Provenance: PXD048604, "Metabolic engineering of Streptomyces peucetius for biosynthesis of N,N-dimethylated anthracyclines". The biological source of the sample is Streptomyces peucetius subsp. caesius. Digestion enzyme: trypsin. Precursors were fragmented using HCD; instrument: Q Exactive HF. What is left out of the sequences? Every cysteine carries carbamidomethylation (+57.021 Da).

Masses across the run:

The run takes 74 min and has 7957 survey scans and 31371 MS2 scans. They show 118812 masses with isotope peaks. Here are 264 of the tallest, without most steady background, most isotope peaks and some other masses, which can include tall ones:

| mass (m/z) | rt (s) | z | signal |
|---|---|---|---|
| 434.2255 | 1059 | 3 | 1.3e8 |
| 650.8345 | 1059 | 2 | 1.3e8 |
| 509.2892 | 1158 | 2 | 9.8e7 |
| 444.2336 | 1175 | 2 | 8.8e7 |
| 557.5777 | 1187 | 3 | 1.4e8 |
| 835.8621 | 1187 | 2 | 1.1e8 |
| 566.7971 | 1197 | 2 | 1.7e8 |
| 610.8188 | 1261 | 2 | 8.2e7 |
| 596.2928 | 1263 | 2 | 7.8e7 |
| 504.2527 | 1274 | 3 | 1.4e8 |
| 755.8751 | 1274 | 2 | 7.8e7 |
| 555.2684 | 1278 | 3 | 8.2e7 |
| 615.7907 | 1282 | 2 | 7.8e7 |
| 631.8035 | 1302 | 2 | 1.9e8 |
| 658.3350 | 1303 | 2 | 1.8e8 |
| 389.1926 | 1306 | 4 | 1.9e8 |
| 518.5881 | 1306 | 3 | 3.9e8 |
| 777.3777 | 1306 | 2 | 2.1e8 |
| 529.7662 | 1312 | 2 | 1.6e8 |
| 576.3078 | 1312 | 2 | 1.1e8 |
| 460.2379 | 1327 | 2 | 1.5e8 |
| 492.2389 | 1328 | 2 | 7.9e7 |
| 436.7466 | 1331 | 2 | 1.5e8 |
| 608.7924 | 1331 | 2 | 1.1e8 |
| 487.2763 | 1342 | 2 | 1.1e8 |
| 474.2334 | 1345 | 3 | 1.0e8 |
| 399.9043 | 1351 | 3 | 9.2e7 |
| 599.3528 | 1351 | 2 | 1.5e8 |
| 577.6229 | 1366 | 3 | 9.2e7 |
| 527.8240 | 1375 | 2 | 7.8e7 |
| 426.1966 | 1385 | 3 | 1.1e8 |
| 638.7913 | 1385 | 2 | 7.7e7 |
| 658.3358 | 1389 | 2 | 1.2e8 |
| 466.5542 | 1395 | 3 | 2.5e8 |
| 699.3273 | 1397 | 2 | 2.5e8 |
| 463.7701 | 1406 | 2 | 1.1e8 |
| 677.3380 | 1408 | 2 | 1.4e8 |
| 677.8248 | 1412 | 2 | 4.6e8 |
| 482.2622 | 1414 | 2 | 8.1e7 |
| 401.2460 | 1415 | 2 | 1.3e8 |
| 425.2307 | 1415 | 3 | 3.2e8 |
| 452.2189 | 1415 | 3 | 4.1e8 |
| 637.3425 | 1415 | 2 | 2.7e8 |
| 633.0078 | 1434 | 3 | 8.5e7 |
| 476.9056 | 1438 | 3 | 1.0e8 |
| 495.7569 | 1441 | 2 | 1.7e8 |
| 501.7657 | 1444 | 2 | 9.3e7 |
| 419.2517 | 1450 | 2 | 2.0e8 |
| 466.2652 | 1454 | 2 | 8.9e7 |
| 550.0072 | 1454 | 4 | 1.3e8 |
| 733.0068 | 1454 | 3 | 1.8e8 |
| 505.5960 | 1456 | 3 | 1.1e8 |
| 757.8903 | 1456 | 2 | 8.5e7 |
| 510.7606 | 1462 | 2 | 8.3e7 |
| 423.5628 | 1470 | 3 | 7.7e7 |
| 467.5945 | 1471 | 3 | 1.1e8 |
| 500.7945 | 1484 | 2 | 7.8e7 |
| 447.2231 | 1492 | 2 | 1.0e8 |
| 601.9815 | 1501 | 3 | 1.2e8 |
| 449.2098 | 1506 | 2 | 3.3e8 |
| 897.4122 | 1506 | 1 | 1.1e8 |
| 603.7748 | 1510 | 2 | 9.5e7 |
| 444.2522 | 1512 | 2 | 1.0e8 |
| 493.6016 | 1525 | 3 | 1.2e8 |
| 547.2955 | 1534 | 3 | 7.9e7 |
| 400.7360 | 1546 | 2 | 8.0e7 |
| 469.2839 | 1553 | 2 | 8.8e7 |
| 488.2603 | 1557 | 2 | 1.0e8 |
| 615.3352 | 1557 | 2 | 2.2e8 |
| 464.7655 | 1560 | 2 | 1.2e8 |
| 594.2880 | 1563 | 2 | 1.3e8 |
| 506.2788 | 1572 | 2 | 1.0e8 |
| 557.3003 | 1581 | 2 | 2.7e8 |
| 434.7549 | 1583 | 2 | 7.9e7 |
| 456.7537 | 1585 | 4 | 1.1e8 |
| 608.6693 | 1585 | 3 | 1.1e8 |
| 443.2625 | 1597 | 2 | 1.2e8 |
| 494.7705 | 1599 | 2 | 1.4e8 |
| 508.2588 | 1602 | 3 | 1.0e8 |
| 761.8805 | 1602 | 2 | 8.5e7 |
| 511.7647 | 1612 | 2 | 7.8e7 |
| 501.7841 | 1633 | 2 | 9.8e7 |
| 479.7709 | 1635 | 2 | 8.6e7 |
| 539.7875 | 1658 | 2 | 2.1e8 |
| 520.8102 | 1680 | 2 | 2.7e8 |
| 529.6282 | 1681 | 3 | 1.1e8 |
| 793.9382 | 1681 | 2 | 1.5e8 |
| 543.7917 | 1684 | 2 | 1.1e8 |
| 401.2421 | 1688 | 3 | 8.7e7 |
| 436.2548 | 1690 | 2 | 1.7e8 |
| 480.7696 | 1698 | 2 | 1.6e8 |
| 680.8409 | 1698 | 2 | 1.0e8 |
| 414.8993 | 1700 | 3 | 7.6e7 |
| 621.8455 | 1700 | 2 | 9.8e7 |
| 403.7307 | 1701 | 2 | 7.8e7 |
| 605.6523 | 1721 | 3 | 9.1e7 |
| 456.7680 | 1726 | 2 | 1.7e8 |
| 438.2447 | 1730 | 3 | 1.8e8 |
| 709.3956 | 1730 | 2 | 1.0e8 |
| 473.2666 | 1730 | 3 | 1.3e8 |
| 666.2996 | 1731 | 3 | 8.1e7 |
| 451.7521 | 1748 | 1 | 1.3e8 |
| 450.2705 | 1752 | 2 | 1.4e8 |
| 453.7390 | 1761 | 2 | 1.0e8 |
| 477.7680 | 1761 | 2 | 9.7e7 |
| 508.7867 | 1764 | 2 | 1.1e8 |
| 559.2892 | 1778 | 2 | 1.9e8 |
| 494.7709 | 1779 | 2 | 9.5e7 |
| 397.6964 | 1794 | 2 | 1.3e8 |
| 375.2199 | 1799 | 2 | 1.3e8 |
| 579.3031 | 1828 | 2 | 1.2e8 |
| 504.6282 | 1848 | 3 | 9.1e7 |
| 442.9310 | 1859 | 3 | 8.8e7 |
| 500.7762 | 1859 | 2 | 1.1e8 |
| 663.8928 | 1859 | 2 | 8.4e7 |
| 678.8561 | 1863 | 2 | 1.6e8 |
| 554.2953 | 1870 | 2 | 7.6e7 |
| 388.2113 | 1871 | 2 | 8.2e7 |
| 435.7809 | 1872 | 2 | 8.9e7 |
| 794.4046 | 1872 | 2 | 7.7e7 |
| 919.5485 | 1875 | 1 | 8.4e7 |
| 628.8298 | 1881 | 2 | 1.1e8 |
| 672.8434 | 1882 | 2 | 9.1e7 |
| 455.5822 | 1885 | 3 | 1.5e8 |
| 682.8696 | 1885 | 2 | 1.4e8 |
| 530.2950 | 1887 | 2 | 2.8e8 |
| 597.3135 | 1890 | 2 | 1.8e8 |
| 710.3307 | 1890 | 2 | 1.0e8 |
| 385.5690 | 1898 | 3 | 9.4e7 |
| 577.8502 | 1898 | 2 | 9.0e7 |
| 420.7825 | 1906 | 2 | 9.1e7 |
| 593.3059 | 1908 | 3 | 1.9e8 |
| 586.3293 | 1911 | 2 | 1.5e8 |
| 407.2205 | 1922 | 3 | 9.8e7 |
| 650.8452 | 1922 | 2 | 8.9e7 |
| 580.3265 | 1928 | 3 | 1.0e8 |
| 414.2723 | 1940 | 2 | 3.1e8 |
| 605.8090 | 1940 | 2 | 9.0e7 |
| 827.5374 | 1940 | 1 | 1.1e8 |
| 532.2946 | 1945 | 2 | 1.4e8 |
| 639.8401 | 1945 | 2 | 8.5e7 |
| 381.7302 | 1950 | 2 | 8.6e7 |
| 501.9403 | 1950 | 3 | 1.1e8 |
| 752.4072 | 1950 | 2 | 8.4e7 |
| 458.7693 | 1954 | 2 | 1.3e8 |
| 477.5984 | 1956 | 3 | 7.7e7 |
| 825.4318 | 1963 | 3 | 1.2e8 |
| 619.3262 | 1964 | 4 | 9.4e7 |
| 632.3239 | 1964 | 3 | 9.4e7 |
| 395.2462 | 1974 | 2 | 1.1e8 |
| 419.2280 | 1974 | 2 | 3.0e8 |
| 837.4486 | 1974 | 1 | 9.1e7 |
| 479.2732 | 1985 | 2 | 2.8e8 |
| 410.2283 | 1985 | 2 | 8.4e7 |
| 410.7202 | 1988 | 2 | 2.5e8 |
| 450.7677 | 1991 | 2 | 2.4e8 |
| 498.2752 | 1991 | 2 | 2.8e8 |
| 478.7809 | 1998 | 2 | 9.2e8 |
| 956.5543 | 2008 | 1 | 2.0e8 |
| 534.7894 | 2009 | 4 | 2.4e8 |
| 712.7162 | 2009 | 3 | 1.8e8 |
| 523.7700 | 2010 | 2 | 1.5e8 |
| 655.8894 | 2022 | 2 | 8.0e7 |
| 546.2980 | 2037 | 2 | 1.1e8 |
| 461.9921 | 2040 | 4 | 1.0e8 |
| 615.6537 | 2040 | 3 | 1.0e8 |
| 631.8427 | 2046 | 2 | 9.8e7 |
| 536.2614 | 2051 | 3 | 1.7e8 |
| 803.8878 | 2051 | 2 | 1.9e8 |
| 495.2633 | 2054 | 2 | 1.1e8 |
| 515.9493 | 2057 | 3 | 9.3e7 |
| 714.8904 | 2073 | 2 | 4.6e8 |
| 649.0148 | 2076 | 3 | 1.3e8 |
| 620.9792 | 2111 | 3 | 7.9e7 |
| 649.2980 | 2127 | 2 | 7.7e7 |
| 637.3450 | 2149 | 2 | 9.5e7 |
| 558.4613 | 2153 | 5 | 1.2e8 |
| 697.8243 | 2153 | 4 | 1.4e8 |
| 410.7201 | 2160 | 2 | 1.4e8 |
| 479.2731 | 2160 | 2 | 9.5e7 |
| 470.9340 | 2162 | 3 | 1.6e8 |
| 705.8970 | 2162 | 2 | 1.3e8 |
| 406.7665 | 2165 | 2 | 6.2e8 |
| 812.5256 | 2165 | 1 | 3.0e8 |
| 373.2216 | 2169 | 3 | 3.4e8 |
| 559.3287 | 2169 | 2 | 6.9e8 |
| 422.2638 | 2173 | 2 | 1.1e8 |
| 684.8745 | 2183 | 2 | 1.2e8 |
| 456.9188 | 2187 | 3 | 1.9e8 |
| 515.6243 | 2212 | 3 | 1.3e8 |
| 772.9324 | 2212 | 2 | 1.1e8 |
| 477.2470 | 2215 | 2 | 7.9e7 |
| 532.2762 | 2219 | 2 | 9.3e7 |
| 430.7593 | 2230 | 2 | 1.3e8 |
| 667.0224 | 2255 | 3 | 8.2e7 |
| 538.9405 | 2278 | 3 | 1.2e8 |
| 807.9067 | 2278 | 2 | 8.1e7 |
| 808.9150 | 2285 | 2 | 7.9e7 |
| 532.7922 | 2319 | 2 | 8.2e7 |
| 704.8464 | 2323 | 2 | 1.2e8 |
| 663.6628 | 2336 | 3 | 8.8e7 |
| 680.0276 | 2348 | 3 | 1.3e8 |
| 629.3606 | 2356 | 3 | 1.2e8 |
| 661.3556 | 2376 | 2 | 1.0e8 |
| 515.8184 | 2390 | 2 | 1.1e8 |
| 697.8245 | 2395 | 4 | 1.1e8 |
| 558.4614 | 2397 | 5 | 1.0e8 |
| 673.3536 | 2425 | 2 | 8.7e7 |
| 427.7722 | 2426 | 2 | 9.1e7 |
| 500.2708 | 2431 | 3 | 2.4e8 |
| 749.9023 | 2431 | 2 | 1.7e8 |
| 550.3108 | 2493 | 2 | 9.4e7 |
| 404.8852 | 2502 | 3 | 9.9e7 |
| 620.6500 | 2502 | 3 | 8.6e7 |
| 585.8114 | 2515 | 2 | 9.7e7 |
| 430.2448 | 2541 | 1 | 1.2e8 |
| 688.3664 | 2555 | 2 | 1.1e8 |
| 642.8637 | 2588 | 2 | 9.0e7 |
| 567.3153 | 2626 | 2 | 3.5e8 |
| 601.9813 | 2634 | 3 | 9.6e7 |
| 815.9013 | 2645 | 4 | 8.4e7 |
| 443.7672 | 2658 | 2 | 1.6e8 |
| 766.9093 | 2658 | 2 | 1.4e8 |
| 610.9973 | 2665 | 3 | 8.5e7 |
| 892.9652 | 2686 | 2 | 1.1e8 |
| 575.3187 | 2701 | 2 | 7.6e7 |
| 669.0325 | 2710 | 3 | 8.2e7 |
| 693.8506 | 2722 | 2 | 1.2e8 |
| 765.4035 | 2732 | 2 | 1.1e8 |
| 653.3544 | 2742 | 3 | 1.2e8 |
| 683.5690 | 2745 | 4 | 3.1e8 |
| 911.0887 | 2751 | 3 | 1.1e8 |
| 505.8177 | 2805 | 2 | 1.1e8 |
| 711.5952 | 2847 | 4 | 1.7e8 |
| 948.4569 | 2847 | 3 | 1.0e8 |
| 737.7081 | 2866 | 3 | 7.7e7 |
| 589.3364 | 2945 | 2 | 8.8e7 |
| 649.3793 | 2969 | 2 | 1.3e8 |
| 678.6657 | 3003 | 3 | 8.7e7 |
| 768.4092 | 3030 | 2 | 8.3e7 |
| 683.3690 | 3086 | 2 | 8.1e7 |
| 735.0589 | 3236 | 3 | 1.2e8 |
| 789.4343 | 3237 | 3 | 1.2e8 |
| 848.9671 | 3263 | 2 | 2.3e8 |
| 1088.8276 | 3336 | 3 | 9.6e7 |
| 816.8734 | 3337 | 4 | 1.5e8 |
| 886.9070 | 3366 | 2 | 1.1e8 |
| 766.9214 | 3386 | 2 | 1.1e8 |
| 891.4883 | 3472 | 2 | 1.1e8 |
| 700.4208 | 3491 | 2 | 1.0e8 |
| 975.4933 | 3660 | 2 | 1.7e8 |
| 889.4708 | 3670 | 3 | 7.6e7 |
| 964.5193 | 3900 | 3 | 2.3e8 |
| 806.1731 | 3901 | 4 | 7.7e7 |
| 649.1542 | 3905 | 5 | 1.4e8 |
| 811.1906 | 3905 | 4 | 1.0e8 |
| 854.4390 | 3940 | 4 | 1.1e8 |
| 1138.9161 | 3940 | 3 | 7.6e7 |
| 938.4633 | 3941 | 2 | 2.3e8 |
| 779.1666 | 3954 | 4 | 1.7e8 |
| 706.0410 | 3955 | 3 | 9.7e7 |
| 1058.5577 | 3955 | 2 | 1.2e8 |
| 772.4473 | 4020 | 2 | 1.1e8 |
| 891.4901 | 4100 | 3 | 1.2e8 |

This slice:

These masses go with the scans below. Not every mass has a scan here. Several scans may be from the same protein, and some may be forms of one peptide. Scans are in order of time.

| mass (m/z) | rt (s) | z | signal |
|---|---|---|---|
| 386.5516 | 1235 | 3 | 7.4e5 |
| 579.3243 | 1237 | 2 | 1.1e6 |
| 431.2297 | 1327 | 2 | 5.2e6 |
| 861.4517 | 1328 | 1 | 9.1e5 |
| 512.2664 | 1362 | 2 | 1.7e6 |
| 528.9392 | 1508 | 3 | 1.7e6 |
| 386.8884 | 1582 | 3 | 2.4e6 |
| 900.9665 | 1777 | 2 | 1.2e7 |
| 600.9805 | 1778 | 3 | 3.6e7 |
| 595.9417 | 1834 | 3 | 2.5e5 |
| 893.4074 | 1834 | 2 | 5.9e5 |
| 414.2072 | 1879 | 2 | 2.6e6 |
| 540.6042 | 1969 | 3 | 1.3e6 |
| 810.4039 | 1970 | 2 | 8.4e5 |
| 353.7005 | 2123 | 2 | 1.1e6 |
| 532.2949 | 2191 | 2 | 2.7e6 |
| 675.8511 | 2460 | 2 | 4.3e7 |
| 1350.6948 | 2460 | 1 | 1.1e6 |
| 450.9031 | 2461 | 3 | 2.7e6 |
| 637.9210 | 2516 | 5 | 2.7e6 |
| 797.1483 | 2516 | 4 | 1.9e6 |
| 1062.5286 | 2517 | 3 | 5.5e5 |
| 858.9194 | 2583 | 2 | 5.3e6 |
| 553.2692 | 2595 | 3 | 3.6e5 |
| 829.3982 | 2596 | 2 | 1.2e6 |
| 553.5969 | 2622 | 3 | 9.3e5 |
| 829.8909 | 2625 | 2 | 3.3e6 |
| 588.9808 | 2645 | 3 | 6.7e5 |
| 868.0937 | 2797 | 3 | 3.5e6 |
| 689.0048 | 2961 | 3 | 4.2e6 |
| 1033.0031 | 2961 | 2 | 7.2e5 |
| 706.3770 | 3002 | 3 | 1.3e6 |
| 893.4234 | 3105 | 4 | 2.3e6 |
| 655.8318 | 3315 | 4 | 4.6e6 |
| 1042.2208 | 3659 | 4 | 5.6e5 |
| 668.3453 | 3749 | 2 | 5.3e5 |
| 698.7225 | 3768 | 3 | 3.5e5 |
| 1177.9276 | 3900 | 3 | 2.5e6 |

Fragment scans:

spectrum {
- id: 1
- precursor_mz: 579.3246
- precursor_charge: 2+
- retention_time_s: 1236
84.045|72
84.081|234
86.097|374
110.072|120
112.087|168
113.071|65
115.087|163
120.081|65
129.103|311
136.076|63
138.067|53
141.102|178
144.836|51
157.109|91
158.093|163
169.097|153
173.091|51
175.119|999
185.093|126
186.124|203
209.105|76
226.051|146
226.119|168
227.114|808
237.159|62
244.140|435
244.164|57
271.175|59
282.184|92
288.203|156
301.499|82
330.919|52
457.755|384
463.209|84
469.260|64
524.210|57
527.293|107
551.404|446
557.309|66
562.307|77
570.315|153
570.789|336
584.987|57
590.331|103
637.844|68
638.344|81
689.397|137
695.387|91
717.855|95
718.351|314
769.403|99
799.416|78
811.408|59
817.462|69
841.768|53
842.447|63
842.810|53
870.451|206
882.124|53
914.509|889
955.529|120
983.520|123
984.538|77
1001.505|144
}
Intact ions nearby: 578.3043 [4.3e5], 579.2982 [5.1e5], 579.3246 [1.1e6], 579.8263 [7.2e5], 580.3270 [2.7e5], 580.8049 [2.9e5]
Possible identities:
#1 SRPQVSNTLR: 0.99
Fragment annotation: y1 175.119, y2 288.203, y5 590.331, y6 689.397, y7 817.462, y8 914.509, y8²⁺ 457.755, b2 244.140, b4 469.260, b7 769.403, b8 870.451, b9 983.520, y1-H2O 157.109, y1-NH3 158.093, y2-NH3 271.175, y9-NH3²⁺ 527.293, b2-NH3 227.114, a8 842.447, a9 955.529, prec-H2O²⁺ 570.315, int(PQ) 226.119, Imm-Q-NH3 84.045, Imm-L/I 86.097, Imm-R-NH3 112.087

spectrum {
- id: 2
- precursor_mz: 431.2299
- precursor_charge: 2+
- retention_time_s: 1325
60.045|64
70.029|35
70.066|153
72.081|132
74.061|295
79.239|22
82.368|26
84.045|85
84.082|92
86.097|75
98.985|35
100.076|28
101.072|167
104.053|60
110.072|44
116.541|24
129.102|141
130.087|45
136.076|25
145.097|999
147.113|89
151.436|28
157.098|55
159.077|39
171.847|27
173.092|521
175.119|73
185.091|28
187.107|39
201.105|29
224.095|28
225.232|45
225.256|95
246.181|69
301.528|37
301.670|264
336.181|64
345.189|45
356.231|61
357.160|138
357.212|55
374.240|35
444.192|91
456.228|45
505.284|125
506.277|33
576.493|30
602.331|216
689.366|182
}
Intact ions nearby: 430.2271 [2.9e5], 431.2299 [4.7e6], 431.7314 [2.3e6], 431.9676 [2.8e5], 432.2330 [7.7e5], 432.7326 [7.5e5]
Possible identities:
#1 TASPMQVK: 0.99
Fragment annotation: y1 147.113, y2 246.181, y3 374.240, y4 505.284, y5 602.331, y5²⁺ 301.670, y6 689.366, y6²⁺ 345.189, b2 173.092, y1-H2O 129.102, y1-NH3 130.087, y3-H2O 356.231, y3-NH3 357.212, y6-H2O²⁺ 336.181, a1 74.061, a2 145.097, int(SP-CO) 157.098, int(AS) 159.077, int(SP) 185.091, int(PMQ) 357.160, int(SPMQ) 444.192, int(PMQV) 456.228, Imm-S 60.045, Imm-P 70.066, Imm-V 72.081, Imm-Q-NH3 84.045, Imm-K-NH3 84.082, Imm-Q 101.072, Imm-M 104.053

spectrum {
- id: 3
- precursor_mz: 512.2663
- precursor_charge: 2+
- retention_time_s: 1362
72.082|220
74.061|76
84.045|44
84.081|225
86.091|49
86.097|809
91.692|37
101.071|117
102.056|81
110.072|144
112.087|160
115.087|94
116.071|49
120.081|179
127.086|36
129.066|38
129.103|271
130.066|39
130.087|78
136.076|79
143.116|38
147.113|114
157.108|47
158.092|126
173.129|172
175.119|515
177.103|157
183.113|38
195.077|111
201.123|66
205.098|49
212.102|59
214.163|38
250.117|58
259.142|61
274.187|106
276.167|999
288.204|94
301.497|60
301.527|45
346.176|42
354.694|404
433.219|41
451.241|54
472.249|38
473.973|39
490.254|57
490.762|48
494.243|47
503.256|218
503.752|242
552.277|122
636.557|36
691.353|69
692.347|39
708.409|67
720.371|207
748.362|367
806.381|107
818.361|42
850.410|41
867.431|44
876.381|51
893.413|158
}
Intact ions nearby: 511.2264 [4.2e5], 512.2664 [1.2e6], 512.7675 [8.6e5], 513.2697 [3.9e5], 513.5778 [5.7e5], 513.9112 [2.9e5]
Possible identities:
#1 LSDRFETR: 0.98
Fragment annotation: y1 175.119, y2 276.167, y4 552.277, y5²⁺ 354.694, b2 201.123, b4 472.249, b6 748.362, y1-H2O 157.108, y1-NH3 158.092, y2-NH3 259.142, y5-NH3 691.353, y5-NH3²⁺ 346.176, y6-NH3 806.381, y7-NH3 893.413, b2-H2O 183.113, a2 173.129, a6 720.371, prec-H2O²⁺ 503.256, prec-NH3²⁺ 503.752, int(RFE) 433.219, Imm-T 74.061, Imm-E-H2O 84.045, Imm-L/I 86.097, Imm-E 102.056, Imm-R-NH3 112.087, Imm-F 120.081

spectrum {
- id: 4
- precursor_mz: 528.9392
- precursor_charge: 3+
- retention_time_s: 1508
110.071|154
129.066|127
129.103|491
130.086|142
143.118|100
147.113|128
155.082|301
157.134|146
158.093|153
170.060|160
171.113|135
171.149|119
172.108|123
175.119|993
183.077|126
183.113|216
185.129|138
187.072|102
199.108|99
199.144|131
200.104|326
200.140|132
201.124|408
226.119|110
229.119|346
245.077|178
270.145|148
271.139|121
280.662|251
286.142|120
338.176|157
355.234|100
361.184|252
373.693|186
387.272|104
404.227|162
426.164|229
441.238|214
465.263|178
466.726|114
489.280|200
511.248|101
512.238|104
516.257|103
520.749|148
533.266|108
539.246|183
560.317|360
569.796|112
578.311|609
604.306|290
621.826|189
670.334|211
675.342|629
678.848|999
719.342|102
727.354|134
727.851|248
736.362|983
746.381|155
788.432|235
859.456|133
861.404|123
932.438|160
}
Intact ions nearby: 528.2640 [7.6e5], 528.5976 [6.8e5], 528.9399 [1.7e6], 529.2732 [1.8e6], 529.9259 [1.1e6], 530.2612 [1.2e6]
Possible identities:
#1 IDNSPEQEREIVR: 0.99
Fragment annotation: y1 175.119, y3 387.272, y7²⁺ 465.263, y9²⁺ 578.311, y10²⁺ 621.826, y11²⁺ 678.848, y12²⁺ 736.362, b2 229.119, y1-NH3 158.093, y9-NH3²⁺ 569.796, y11-NH3²⁺ 670.334, y12-H2O²⁺ 727.354, y12-NH3²⁺ 727.851, a2 201.124

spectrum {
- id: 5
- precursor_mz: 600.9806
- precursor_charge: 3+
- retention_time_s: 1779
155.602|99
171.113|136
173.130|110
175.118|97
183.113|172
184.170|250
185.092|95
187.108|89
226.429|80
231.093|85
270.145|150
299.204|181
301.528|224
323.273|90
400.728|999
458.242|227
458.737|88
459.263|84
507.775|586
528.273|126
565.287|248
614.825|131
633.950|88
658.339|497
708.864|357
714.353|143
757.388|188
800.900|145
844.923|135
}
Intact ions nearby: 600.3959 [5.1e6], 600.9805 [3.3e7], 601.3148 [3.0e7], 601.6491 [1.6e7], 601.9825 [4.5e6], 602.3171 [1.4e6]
Possible identities:
#1 LSSPTSVDVN(deam)GQRVQGR: 0.98
Fragment annotation: y1 175.118, y4 459.263, y7²⁺ 400.728, y8²⁺ 458.242, y9²⁺ 507.775, y10²⁺ 565.287, y11²⁺ 614.825, y12²⁺ 658.339, y13²⁺ 708.864, y14²⁺ 757.388, y15²⁺ 800.900, b2-H2O 183.113, b3-H2O 270.145, a2 173.130, int(SP) 185.092, int(SV) 187.108

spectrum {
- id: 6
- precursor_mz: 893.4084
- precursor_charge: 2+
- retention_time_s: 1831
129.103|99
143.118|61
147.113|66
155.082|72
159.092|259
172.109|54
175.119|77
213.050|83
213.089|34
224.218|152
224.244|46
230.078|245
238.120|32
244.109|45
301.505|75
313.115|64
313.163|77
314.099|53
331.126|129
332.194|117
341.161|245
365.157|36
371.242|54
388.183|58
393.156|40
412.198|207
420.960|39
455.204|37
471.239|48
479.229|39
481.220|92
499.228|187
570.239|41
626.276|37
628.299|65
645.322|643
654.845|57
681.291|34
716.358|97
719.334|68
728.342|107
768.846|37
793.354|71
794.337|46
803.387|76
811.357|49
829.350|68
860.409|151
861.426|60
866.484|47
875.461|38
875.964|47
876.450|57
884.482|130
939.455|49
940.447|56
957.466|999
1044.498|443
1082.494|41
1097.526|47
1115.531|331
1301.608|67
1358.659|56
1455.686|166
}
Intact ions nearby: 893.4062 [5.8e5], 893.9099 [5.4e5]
Possible identities:
#1 NDTPGWASPGSAPSEGQK: 0.99
Fragment annotation: y1 147.113, y3 332.194, y6 645.322, y7 716.358, y8 803.387, y9 860.409, y10 957.466, y11 1044.498, y12 1115.531, y13 1301.608, y15 1455.686, y15²⁺ 728.342, b2 230.078, b3 331.126, b8 829.350, y1-H2O 129.103, y6-NH3 628.299, y10-H2O 939.455, y10-NH3 940.447, y12-H2O 1097.526, y15-H2O²⁺ 719.334, b2-NH3 213.050, b3-H2O 313.115, b3-NH3 314.099, int(PG) 155.082, int(GW) 244.109, int(PGW) 341.161, int(PGWA) 412.198, int(PGWAS) 499.228, Imm-W 159.092

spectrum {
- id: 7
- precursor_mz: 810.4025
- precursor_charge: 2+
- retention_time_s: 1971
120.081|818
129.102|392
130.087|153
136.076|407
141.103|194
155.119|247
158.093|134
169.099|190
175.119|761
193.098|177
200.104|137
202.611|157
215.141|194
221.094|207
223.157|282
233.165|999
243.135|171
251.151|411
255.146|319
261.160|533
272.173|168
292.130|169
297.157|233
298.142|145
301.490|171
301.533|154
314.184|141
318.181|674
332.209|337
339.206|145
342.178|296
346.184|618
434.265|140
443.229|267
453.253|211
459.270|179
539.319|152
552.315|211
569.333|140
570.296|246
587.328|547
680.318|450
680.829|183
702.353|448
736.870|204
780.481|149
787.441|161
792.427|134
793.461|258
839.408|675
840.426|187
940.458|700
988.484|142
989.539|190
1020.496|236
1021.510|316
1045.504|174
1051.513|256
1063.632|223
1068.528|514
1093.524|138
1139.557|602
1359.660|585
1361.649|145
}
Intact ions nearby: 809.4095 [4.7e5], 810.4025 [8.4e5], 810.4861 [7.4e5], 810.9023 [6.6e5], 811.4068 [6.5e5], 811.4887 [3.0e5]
Possible identities:
#1 FLGYAQTHDQIGNR: 0.99
Fragment annotation: y1 175.119, y3 346.184, y4 459.270, y5 587.328, y6 702.353, y7 839.408, y8 940.458, y9 1068.528, y10 1139.557, y12 1359.660, y12²⁺ 680.318, y13²⁺ 736.870, b2 261.160, b3 318.181, y1-NH3 158.093, y5-NH3 570.296, a2 233.165, int(GY-CO) 193.098, int(AQ) 200.104, int(GY) 221.094, int(GYA) 292.130, Imm-F 120.081, Imm-Y 136.076

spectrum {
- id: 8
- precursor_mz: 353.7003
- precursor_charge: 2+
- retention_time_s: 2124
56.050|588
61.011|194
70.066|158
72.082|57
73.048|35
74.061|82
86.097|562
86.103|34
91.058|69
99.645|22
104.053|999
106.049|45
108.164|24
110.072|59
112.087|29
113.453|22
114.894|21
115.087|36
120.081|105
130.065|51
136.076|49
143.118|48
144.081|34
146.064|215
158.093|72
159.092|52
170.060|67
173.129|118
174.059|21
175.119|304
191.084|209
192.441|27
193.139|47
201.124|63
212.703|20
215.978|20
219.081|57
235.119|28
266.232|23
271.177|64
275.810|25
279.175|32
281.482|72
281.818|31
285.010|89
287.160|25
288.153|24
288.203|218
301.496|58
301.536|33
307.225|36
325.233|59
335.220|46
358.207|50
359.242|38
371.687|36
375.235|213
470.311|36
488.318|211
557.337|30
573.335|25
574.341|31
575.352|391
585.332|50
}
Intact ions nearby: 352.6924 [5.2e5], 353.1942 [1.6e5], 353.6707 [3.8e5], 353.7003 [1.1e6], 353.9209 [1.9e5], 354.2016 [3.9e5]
Possible identities: unknown

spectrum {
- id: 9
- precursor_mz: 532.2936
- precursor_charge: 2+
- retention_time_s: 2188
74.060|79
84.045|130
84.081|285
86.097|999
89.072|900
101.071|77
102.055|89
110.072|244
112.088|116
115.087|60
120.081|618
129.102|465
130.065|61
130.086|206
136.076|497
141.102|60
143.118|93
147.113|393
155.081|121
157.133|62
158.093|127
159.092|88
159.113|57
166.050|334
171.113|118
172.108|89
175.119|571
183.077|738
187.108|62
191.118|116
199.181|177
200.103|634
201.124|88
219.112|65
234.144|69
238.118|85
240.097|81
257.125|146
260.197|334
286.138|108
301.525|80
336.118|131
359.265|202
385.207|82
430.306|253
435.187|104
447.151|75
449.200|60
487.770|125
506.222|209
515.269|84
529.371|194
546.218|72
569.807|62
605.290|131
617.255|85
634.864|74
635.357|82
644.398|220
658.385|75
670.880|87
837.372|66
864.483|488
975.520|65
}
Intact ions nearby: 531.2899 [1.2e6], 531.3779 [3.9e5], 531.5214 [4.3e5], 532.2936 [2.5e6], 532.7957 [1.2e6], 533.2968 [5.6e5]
Possible identities:
#1 AQGYDVAVLK: 0.99
Fragment annotation: y1 147.113, y2 260.197, y3 359.265, y4 430.306, y5 529.371, y6 644.398, y8 864.483, b2 200.103, b3 257.125, y1-H2O 129.102, y1-NH3 130.086, y9-NH3 975.520, y9-H2O²⁺ 487.770, b2-NH3 183.077, b3-NH3 240.097, b6-NH3 617.255, a2 172.108, int(VA-CO) 143.118, int(VA) 171.113, int(DVA) 286.138, int(GYD) 336.118, int(DVAV) 385.207, int(GYDV) 435.187, int(YDVA) 449.200, Imm-Q-NH3 84.045, Imm-K-NH3 84.081, Imm-L/I 86.097, Imm-Q 101.071, Imm-Y 136.076

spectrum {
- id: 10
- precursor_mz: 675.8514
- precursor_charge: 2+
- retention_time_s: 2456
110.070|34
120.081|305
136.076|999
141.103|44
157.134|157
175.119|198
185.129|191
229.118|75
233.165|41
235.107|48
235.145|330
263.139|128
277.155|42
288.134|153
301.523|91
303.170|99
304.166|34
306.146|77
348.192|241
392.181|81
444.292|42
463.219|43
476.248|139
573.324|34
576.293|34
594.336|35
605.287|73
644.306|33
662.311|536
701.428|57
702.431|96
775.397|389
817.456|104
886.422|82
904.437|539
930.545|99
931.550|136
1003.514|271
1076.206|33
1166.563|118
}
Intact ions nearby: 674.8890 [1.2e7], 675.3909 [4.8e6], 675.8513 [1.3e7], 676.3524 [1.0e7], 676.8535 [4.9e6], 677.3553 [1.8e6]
Possible identities:
#1 LAYVEIGEATER: 0.99
Fragment annotation: y1 175.119, y2 304.166, y4 476.248, y5 605.287, y6 662.311, y7 775.397, y8 904.437, y9 1003.514, y10 1166.563, b2 185.129, b3 348.192, b5 576.293, y6-H2O 644.306, y8-H2O 886.422, a2 157.134, int(VE) 229.118, int(AY) 235.107, int(YV-CO) 235.145, int(YV) 263.139, int(YVE) 392.181, int(AYVE) 463.219, Imm-Y 136.076

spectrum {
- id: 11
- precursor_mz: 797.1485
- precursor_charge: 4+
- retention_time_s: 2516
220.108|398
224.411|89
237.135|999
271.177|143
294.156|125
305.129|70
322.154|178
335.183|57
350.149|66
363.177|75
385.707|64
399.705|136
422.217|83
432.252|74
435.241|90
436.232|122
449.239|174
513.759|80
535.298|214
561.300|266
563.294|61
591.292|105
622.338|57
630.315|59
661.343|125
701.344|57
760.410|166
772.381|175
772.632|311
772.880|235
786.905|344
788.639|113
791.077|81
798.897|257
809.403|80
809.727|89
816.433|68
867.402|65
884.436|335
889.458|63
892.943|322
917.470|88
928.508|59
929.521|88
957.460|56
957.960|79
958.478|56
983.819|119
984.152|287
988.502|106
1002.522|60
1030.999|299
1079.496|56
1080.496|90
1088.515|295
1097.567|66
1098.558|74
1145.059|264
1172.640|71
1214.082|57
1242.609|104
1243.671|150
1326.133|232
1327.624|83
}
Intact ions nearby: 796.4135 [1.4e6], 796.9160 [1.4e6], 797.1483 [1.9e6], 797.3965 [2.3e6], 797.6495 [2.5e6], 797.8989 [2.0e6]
Possible identities:
#1 VHGGAIPAGHLDFEPDLAERDAVAADEKER: 0.99
Fragment annotation: y3 432.252, y4 561.300, y8 917.470, y9 988.502, y11²⁺ 630.315, y14²⁺ 786.905, y16²⁺ 892.943, y17²⁺ 957.460, y18²⁺ 1030.999, y19²⁺ 1088.515, y20²⁺ 1145.059, y21³⁺ 809.403, y24²⁺ 1326.133, y24³⁺ 884.436, y28³⁺ 983.819, y29⁴⁺ 772.381, b2 237.135, b3 294.156, b5 422.217, b6 535.298, b9 760.410, b10²⁺ 449.239, b12²⁺ 563.294, b14²⁺ 701.344, y11-NH3 1242.609, y19-H2O²⁺ 1079.496, int(PAGH) 363.177, int(PAGHLD) 591.292, y29⁴⁺ M+1 772.632, y29⁴⁺ M+2 772.880, y17²⁺ M+1 957.960, y28³⁺ M+1 984.152

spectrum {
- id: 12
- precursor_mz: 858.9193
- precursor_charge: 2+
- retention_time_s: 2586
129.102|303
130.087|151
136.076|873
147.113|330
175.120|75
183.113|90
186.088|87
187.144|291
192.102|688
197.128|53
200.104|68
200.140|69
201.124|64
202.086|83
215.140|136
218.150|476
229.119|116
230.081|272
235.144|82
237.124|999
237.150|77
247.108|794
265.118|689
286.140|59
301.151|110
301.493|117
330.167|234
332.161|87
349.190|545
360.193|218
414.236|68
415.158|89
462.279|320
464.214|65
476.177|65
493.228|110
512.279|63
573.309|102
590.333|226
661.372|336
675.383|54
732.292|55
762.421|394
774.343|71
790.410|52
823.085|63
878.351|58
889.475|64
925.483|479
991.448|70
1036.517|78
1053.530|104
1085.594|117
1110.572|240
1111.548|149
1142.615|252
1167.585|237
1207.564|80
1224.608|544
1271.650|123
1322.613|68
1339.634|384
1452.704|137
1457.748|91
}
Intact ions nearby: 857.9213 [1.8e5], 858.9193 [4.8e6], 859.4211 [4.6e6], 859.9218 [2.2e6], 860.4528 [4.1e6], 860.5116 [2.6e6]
Possible identities:
#1 YTLDGGGQYTAQIMAK: 0.99
Fragment annotation: y1 147.113, y2 218.150, y3 349.190, y4 462.279, y5 590.333, y6 661.372, y7 762.421, y8 925.483, y9 1053.530, y10 1110.572, y11 1167.585, y12 1224.608, y13 1339.634, y14 1452.704, b2 265.118, b4 493.228, y1-H2O 129.102, y1-NH3 130.087, y2-H2O 200.140, y2-NH3 201.124, y3-NH3 332.161, y5-NH3 573.309, y9-NH3 1036.517, y13-NH3 1322.613, b2-H2O 247.108, b3-H2O 360.193, b8-H2O 774.343, a2 237.124, int(GQ) 186.088, int(TL-CO) 187.144, int(TL-H2O) 197.128, int(AQ) 200.104, int(TL) 215.140, int(LD) 229.119, int(LDG) 286.140, int(TAQ) 301.151, int(TLD) 330.167, int(TAQI) 414.236, int(QYTA) 464.214, Imm-Y 136.076

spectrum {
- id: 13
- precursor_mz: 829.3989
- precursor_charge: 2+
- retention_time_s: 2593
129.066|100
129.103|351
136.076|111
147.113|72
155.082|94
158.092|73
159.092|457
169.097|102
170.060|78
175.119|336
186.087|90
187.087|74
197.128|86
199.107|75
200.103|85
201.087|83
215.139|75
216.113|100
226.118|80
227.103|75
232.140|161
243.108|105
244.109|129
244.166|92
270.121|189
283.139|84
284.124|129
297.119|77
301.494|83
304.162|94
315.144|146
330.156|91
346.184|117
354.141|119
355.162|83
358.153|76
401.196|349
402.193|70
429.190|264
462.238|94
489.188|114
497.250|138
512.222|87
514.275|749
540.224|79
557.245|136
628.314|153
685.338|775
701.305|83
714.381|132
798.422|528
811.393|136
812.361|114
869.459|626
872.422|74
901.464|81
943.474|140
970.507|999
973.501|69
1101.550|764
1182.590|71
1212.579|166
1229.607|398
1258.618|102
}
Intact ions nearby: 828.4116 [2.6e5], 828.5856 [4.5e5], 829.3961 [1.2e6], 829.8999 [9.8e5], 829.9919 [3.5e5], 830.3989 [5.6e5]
Possible identities:
#1 AGGGWQMTALGNPANGR: 0.99
Fragment annotation: y1 175.119, y2 232.140, y3 346.184, y5 514.275, y6 628.314, y7 685.338, y8 798.422, y9 869.459, y10 970.507, y11 1101.550, y12 1229.607, b2 129.066, b3 186.087, b4 243.108, b5 429.190, b6 557.245, y5-NH3 497.250, y12-NH3 1212.579, b6-NH3 540.224, a3 158.092, a5 401.196, int(PA) 169.097, int(GW-CO) 216.113, int(GW) 244.109, int(NPA) 283.139, int(WQ) 315.144, int(GGGW) 358.153, Imm-W 159.092

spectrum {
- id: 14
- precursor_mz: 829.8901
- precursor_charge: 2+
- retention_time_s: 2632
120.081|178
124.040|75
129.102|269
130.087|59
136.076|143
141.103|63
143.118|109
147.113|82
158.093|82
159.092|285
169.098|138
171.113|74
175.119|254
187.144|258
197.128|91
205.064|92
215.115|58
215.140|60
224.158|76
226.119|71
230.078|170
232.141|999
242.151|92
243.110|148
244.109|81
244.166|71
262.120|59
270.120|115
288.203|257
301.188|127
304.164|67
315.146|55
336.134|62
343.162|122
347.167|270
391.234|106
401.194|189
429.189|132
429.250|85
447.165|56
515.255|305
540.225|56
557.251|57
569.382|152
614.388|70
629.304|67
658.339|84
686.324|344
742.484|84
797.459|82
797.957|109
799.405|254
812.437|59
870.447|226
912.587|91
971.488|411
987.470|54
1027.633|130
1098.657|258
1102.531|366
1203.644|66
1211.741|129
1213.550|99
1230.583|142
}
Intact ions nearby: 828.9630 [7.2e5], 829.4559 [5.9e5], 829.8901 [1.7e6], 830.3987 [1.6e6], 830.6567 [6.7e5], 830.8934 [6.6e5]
Relative to scan 13, this peptide measures about 0.98 Da heavier. The peaks in common include scan 13's b4, b5, b6, y1 and y2. Moved by the same mass: scan 13's y3 to 347.167, y5 to 515.255, y6 to 629.304, y7 to 686.324, y8 to 799.405.
Possible identities:
#1 AGGGWQMTALGNPAN(deam)GR: 0.99
Fragment annotation: y1 175.119, y2 232.141, y3 347.167, y5 515.255, y6 629.304, y7 686.324, y8 799.405, y9 870.447, y10 971.488, y11 1102.531, y12 1230.583, b4 243.110, b5 429.189, b6 557.251, y2-NH3 215.115, y12-NH3 1213.550, b6-NH3 540.225, a3 158.093, a5 401.194, int(PA-CO) 141.103, int(LG-CO) 143.118, int(PA) 169.098, int(LG) 171.113, int(ALG) 242.151, int(GW) 244.109, int(WQ) 315.146, Imm-W 159.092

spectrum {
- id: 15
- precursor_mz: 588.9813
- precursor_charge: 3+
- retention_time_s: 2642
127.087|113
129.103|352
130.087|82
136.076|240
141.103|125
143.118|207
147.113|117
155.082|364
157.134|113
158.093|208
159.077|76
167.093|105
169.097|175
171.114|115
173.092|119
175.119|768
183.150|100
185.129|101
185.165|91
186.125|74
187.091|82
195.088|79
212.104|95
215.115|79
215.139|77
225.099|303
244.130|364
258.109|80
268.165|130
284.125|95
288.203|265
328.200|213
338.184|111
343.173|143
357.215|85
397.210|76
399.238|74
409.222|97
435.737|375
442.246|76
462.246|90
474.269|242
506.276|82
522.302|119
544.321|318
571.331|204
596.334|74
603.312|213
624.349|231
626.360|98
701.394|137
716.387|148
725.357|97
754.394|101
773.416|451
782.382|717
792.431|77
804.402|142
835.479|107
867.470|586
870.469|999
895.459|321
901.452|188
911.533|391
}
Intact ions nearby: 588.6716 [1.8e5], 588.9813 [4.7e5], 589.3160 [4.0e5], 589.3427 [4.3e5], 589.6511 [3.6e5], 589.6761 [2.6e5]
Possible identities:
#1 ADRVPGEGIPGLEGEIR: 0.99
Fragment annotation: y1 175.119, y2 288.203, y4 474.269, y5 603.312, y6 716.387, y7 773.416, y8 870.469, y8²⁺ 435.737, b3 343.173, b4 442.246, b7 725.357, b8 782.382, b9 895.459, y1-NH3 158.093, y3-H2O 399.238, a2 159.077, a9 867.470, int(PG-CO) 127.087, int(GI-CO) 143.118, int(PG) 155.082, int(GI) 171.114, int(GIP) 268.165, int(PGE) 284.125, int(EGIP) 397.210
Probably co-isolated: SHLALPVHPLTAGPSLR/3 at m/z 589.34, with b2 225.099, b3 338.184, b4 409.222, b5 522.302, y7 701.394, y9 911.533

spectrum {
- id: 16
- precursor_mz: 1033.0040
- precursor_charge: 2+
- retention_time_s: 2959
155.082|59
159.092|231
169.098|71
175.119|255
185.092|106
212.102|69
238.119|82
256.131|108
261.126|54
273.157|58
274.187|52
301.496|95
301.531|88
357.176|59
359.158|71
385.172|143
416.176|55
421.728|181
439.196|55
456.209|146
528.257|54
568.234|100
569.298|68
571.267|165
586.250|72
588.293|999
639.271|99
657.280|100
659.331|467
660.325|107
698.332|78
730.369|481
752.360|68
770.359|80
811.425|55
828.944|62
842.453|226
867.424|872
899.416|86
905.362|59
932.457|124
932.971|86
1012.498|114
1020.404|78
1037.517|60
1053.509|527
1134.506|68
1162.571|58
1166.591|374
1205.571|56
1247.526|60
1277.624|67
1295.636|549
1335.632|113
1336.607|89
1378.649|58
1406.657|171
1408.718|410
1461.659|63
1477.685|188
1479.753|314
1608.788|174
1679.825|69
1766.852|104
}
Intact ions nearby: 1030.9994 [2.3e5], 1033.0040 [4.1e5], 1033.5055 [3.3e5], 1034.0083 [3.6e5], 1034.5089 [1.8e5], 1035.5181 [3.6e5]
Possible identities:
#1 GGSPSAEAIELWHAAPGCVR: 0.99
Fragment annotation: y1 175.119, y2 274.187, y5 588.293, y6 659.331, y7 730.369, y8 867.424, y9 1053.509, y10 1166.591, y11 1295.636, y12 1408.718, y13 1479.753, y14 1608.788, y15 1679.825, y16 1766.852, y17²⁺ 932.457, b7 586.250, b8 657.280, b9 770.359, b10 899.416, b11 1012.498, b13 1335.632, b14 1406.657, b15 1477.685, y5-NH3 571.267, y11-H2O 1277.624, b6-H2O 439.196, b7-H2O 568.234, b8-H2O 639.271, b9-H2O 752.360, int(PG) 155.082, int(AP) 169.098, int(SP) 185.092, int(PSA-H2O) 238.119, int(PSA) 256.131, int(SAEA) 359.158, int(PSAE) 385.172, int(PSAEA) 456.209, Imm-W 159.092

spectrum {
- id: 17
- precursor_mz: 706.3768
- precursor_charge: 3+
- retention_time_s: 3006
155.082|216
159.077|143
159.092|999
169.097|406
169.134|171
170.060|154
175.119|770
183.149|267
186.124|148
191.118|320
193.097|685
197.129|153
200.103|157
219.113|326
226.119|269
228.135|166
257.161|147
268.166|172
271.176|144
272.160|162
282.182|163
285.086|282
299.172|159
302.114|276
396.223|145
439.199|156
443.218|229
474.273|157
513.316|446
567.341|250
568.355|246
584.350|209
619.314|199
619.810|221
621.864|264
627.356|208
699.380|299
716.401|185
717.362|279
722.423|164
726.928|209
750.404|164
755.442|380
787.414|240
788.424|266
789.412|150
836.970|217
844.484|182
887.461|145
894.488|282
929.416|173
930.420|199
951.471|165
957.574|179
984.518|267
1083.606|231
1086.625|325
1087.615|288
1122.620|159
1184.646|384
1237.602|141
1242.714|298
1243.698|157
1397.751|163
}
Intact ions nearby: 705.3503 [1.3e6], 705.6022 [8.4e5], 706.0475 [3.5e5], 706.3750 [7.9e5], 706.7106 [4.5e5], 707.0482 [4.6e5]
Possible identities:
#1 RQVLAPGITADFELDENAR at M+2: 0.30
Fragment annotation: y1 175.119, y6 717.362, b5 568.355, b7 722.423, b11 1122.620

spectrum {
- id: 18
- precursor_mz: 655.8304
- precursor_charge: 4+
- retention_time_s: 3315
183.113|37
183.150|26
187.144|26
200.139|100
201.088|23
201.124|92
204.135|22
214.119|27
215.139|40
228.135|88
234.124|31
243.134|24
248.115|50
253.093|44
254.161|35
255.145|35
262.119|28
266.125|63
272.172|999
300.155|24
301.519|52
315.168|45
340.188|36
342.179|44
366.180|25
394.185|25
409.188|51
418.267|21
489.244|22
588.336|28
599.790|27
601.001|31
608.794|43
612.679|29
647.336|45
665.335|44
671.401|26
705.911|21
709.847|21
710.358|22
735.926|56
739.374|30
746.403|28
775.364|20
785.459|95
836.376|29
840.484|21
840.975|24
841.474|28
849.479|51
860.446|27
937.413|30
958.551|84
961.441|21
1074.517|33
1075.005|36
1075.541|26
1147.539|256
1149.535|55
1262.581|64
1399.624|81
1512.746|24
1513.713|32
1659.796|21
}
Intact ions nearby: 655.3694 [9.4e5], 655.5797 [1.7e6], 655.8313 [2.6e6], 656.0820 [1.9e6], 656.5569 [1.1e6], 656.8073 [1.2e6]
Possible identities:
#1 TVNINFFIHDPITGEQYSRDPR at M+1: 0.30
#2 VAFGGVPEPCSFTKDGQRCVRPR: 0.20
The evidence is split between these peptides.
Fragment annotation (first sequence): y2 272.172, y12²⁺ 709.847, b2 201.124, b3 315.168, y2-H2O 254.161, y2-NH3 255.145, b2-H2O 183.113, int(NIN) 342.179, int(IHD) 366.180, int(NFF) 409.188, int(NINF) 489.244

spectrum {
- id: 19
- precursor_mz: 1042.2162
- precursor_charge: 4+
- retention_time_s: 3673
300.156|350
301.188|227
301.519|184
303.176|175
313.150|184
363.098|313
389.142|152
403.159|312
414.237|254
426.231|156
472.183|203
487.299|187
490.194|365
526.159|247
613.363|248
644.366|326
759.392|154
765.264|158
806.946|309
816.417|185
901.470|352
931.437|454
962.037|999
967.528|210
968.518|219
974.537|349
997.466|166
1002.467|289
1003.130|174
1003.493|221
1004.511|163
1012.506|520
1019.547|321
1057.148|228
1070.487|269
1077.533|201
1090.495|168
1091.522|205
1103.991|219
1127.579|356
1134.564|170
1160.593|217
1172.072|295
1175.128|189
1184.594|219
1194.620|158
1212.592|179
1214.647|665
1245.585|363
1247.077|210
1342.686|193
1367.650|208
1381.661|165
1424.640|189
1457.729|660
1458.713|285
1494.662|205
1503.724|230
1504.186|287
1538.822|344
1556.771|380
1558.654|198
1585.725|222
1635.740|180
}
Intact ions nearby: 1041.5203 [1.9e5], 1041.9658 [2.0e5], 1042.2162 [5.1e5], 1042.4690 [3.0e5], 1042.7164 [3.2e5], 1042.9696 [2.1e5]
Possible identities:
#1 EQYSCDITYGTN(deam)NEFGFDYLRDNMAWSKDELVQR: 0.40
#2 EQYSCDITYGTNN(deam)EFGFDYLRDNMAWSKDELVQR: 0.30
#3 EQYSCDITYGTNNEFGFDYLRDNMAWSKDELVQR at M+1: 0.20
Fragment annotation (first sequence): y2 303.176, y5 644.366, y6 759.392, y8 974.537, y9 1160.593, y16²⁺ 1012.506, y19²⁺ 1172.072, y20²⁺ 1245.585, y23²⁺ 1424.640, y26³⁺ 1057.148, y27²⁺ 1635.740, y12-H2O 1458.713, y16-H2O²⁺ 1003.493, y18-H2O²⁺ 1134.564, y25-H2O²⁺ 1494.662, b3-H2O 403.159, b4-H2O 490.194, b6-H2O 765.264, int(YSCD) 526.159

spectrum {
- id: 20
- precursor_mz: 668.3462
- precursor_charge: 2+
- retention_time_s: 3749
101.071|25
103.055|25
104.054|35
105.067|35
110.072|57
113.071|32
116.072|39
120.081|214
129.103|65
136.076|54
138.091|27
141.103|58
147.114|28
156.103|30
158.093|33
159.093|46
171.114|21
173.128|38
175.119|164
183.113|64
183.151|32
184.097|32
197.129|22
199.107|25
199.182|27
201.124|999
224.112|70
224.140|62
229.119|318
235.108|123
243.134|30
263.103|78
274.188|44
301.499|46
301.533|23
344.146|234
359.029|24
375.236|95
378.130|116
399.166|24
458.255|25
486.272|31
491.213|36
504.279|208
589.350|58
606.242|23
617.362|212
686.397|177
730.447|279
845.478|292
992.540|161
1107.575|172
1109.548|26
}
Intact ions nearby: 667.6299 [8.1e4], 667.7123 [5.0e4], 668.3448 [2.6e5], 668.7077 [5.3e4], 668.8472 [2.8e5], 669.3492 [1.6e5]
Possible identities:
#1 DLDFDLIETVR: 0.99
Fragment annotation: y1 175.119, y2 274.188, y3 375.236, y4 504.279, y5 617.362, y6 730.447, y7 845.478, y8 992.540, y9 1107.575, b2 229.119, b3 344.146, b4 491.213, b5 606.242, y1-NH3 158.093, y4-H2O 486.272, a2 201.124, int(DF-CO) 235.108, int(IE) 243.134, int(DF) 263.103, int(DFD) 378.130, Imm-F 120.081

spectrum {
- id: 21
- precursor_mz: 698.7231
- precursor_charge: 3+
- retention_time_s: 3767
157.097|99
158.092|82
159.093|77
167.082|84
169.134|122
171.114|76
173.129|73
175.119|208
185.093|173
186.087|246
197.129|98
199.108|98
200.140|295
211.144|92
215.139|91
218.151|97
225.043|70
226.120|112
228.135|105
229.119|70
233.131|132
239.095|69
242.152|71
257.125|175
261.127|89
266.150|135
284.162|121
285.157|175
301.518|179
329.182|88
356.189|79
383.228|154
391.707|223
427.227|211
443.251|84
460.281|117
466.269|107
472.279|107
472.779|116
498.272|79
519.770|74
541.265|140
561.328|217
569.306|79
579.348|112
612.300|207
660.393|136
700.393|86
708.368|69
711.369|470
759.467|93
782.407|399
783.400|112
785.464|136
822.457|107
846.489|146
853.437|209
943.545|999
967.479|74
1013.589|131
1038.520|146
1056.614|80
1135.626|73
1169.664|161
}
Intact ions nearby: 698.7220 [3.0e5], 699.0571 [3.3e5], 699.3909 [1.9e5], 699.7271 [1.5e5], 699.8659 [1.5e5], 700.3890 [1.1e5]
Possible identities:
#1 DPGTVAAVAANALPSVVTIEAK: 0.90
#2 PDGTVAAVAANALPSVVTIEAK: 0.10
These differ by one swap of neighbours.
Fragment annotation (first sequence): y2 218.151, y4 460.281, y5 561.328, y6 660.393, y7 759.467, y8 846.489, y9 943.545, y9²⁺ 472.279, y10 1056.614, b6 541.265, b7 612.300, b8 711.369, b9 782.407, b10 853.437, b11 967.479, b12 1038.520, y2-H2O 200.140, y3-H2O 329.182, y4-NH3 443.251, a2 185.093, int(AN-CO) 158.092, int(VA) 171.114, int(AN) 186.087, int(TI-H2O) 197.129, int(LP) 211.144, int(TI) 215.139, int(VAA) 242.152, int(AAN) 257.125, int(PSV-H2O) 266.150, int(PSV) 284.162, int(PSVV) 383.228, y9²⁺ M+1 472.779

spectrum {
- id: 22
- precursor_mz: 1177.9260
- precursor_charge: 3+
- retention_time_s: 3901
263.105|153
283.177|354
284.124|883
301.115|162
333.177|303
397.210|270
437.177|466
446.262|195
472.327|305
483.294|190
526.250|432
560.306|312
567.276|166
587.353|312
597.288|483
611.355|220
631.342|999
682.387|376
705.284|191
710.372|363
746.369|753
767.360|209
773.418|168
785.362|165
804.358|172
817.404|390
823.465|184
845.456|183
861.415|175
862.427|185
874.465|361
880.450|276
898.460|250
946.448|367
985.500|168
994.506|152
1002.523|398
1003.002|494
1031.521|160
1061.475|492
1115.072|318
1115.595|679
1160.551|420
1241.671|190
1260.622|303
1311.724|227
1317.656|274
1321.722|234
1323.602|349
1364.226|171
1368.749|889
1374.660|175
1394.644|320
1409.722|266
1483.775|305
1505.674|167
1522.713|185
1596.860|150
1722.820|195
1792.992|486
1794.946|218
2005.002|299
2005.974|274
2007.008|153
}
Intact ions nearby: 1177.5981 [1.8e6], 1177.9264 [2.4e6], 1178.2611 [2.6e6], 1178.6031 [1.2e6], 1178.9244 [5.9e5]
Possible identities:
#1 AAFDGGADVVEVGLPHSDPVLDGPVIQTADDIALR at M+2: 0.90
Fragment annotation: y4 472.327, y5 587.353, y7 773.418, y8 874.465, y9 1002.523, y10 1115.595, y12 1311.724, y13 1368.749, y14 1483.775, y15 1596.860, y17 1792.992, y21²⁺ 1115.072, b8 705.284, b9 804.358, y9-NH3 985.500, int(DGGA) 301.115, int(PHSD) 437.177

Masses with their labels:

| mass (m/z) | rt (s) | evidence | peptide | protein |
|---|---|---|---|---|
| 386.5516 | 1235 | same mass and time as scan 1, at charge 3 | SRPQVSNTLR | ParB/RepB/Spo0J family partition protein (A0ABY6I8H0) |
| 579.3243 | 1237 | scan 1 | SRPQVSNTLR | ParB/RepB/Spo0J family partition protein (A0ABY6I8H0) |
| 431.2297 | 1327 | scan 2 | TASPMQVK | - |
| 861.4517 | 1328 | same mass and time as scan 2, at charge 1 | TASPMQVK | - |
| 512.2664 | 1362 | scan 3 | LSDRFETR | ParB/RepB/Spo0J family partition protein (A0ABY6I8H0) |
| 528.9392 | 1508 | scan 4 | IDNSPEQEREIVR | - |
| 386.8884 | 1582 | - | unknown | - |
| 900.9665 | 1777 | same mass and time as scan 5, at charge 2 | LSSPTSVDVN(deam)GQRVQGR | - |
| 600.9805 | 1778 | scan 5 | LSSPTSVDVN(deam)GQRVQGR | - |
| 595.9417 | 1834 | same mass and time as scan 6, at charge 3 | NDTPGWASPGSAPSEGQK | - |
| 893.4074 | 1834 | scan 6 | NDTPGWASPGSAPSEGQK | - |
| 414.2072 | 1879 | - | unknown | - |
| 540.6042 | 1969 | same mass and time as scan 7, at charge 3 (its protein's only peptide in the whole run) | FLGYAQTHDQIGNR | treZ (rests on one peptide) |
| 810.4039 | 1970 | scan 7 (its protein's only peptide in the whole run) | FLGYAQTHDQIGNR | treZ (rests on one peptide) |
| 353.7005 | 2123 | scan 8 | unknown | - |
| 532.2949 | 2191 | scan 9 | AQGYDVAVLK | Trypsin-like peptidase domain-containing protein (A0ABY6IAI2) |
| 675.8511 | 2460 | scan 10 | LAYVEIGEATER | - |
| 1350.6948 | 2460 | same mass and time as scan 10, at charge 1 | LAYVEIGEATER | - |
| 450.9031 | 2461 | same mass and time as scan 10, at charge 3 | LAYVEIGEATER | - |
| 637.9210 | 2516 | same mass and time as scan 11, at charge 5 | VHGGAIPAGHLDFEPDLAERDAVAADEKER | - |
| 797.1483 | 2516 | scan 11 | VHGGAIPAGHLDFEPDLAERDAVAADEKER | - |
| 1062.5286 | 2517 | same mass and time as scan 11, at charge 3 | VHGGAIPAGHLDFEPDLAERDAVAADEKER | - |
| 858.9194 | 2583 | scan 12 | YTLDGGGQYTAQIMAK | TerD family protein (A0ABY6I3G1) |
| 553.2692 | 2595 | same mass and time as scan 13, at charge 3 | AGGGWQMTALGNPANGR | TerD family protein (A0ABY6I3G1) |
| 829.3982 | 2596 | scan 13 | AGGGWQMTALGNPANGR | TerD family protein (A0ABY6I3G1) |
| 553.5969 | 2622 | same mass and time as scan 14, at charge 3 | AGGGWQMTALGNPAN(deam)GR | TerD family protein (A0ABY6I3G1) |
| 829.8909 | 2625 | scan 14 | AGGGWQMTALGNPAN(deam)GR | TerD family protein (A0ABY6I3G1) |
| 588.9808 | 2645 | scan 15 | ADRVPGEGIPGLEGEIR | - |
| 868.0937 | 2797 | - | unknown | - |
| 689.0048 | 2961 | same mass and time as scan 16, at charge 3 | GGSPSAEAIELWHAAPGCVR | - |
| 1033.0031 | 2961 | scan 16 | GGSPSAEAIELWHAAPGCVR | - |
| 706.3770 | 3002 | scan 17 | RQVLAPGITADFELDENAR at M+2 (only a guess) | - |
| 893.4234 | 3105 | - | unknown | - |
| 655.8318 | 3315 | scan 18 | TVNINFFIHDPITGEQYSRDPR at M+1 (only a guess) | glnA, if the peptide is right |
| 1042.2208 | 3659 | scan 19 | EQYSCDITYGTN(deam)NEFGFDYLRDNMAWSKDELVQR (modification uncertain) | - |
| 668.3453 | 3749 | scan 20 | DLDFDLIETVR | - |
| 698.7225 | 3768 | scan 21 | DPGTVAAVAANALPSVVTIEAK | Trypsin-like peptidase domain-containing protein (A0ABY6IAI2) |
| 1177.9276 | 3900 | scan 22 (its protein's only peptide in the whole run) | AAFDGGADVVEVGLPHSDPVLDGPVIQTADDIALR at M+2 | trpA (rests on one peptide) |

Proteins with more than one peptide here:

- Scans 1 and 3: 2 peptides of ParB/RepB/Spo0J family partition protein (OGH68_18600, A0ABY6I8H0). These scans cover residues 211-220 and 308-315 of its 366 residues.
- Scans 9 and 21: 2 peptides of Trypsin-like peptidase domain-containing protein (OGH68_18200, A0ABY6IAI2). These scans cover residues 203-224 and 285-294 of its 528 residues.
- Scans 12, 13 and 14: 2 peptides of TerD family protein (OGH68_08500, A0ABY6I3G1). These scans cover residues 144-159 and 163-179 of its 192 residues.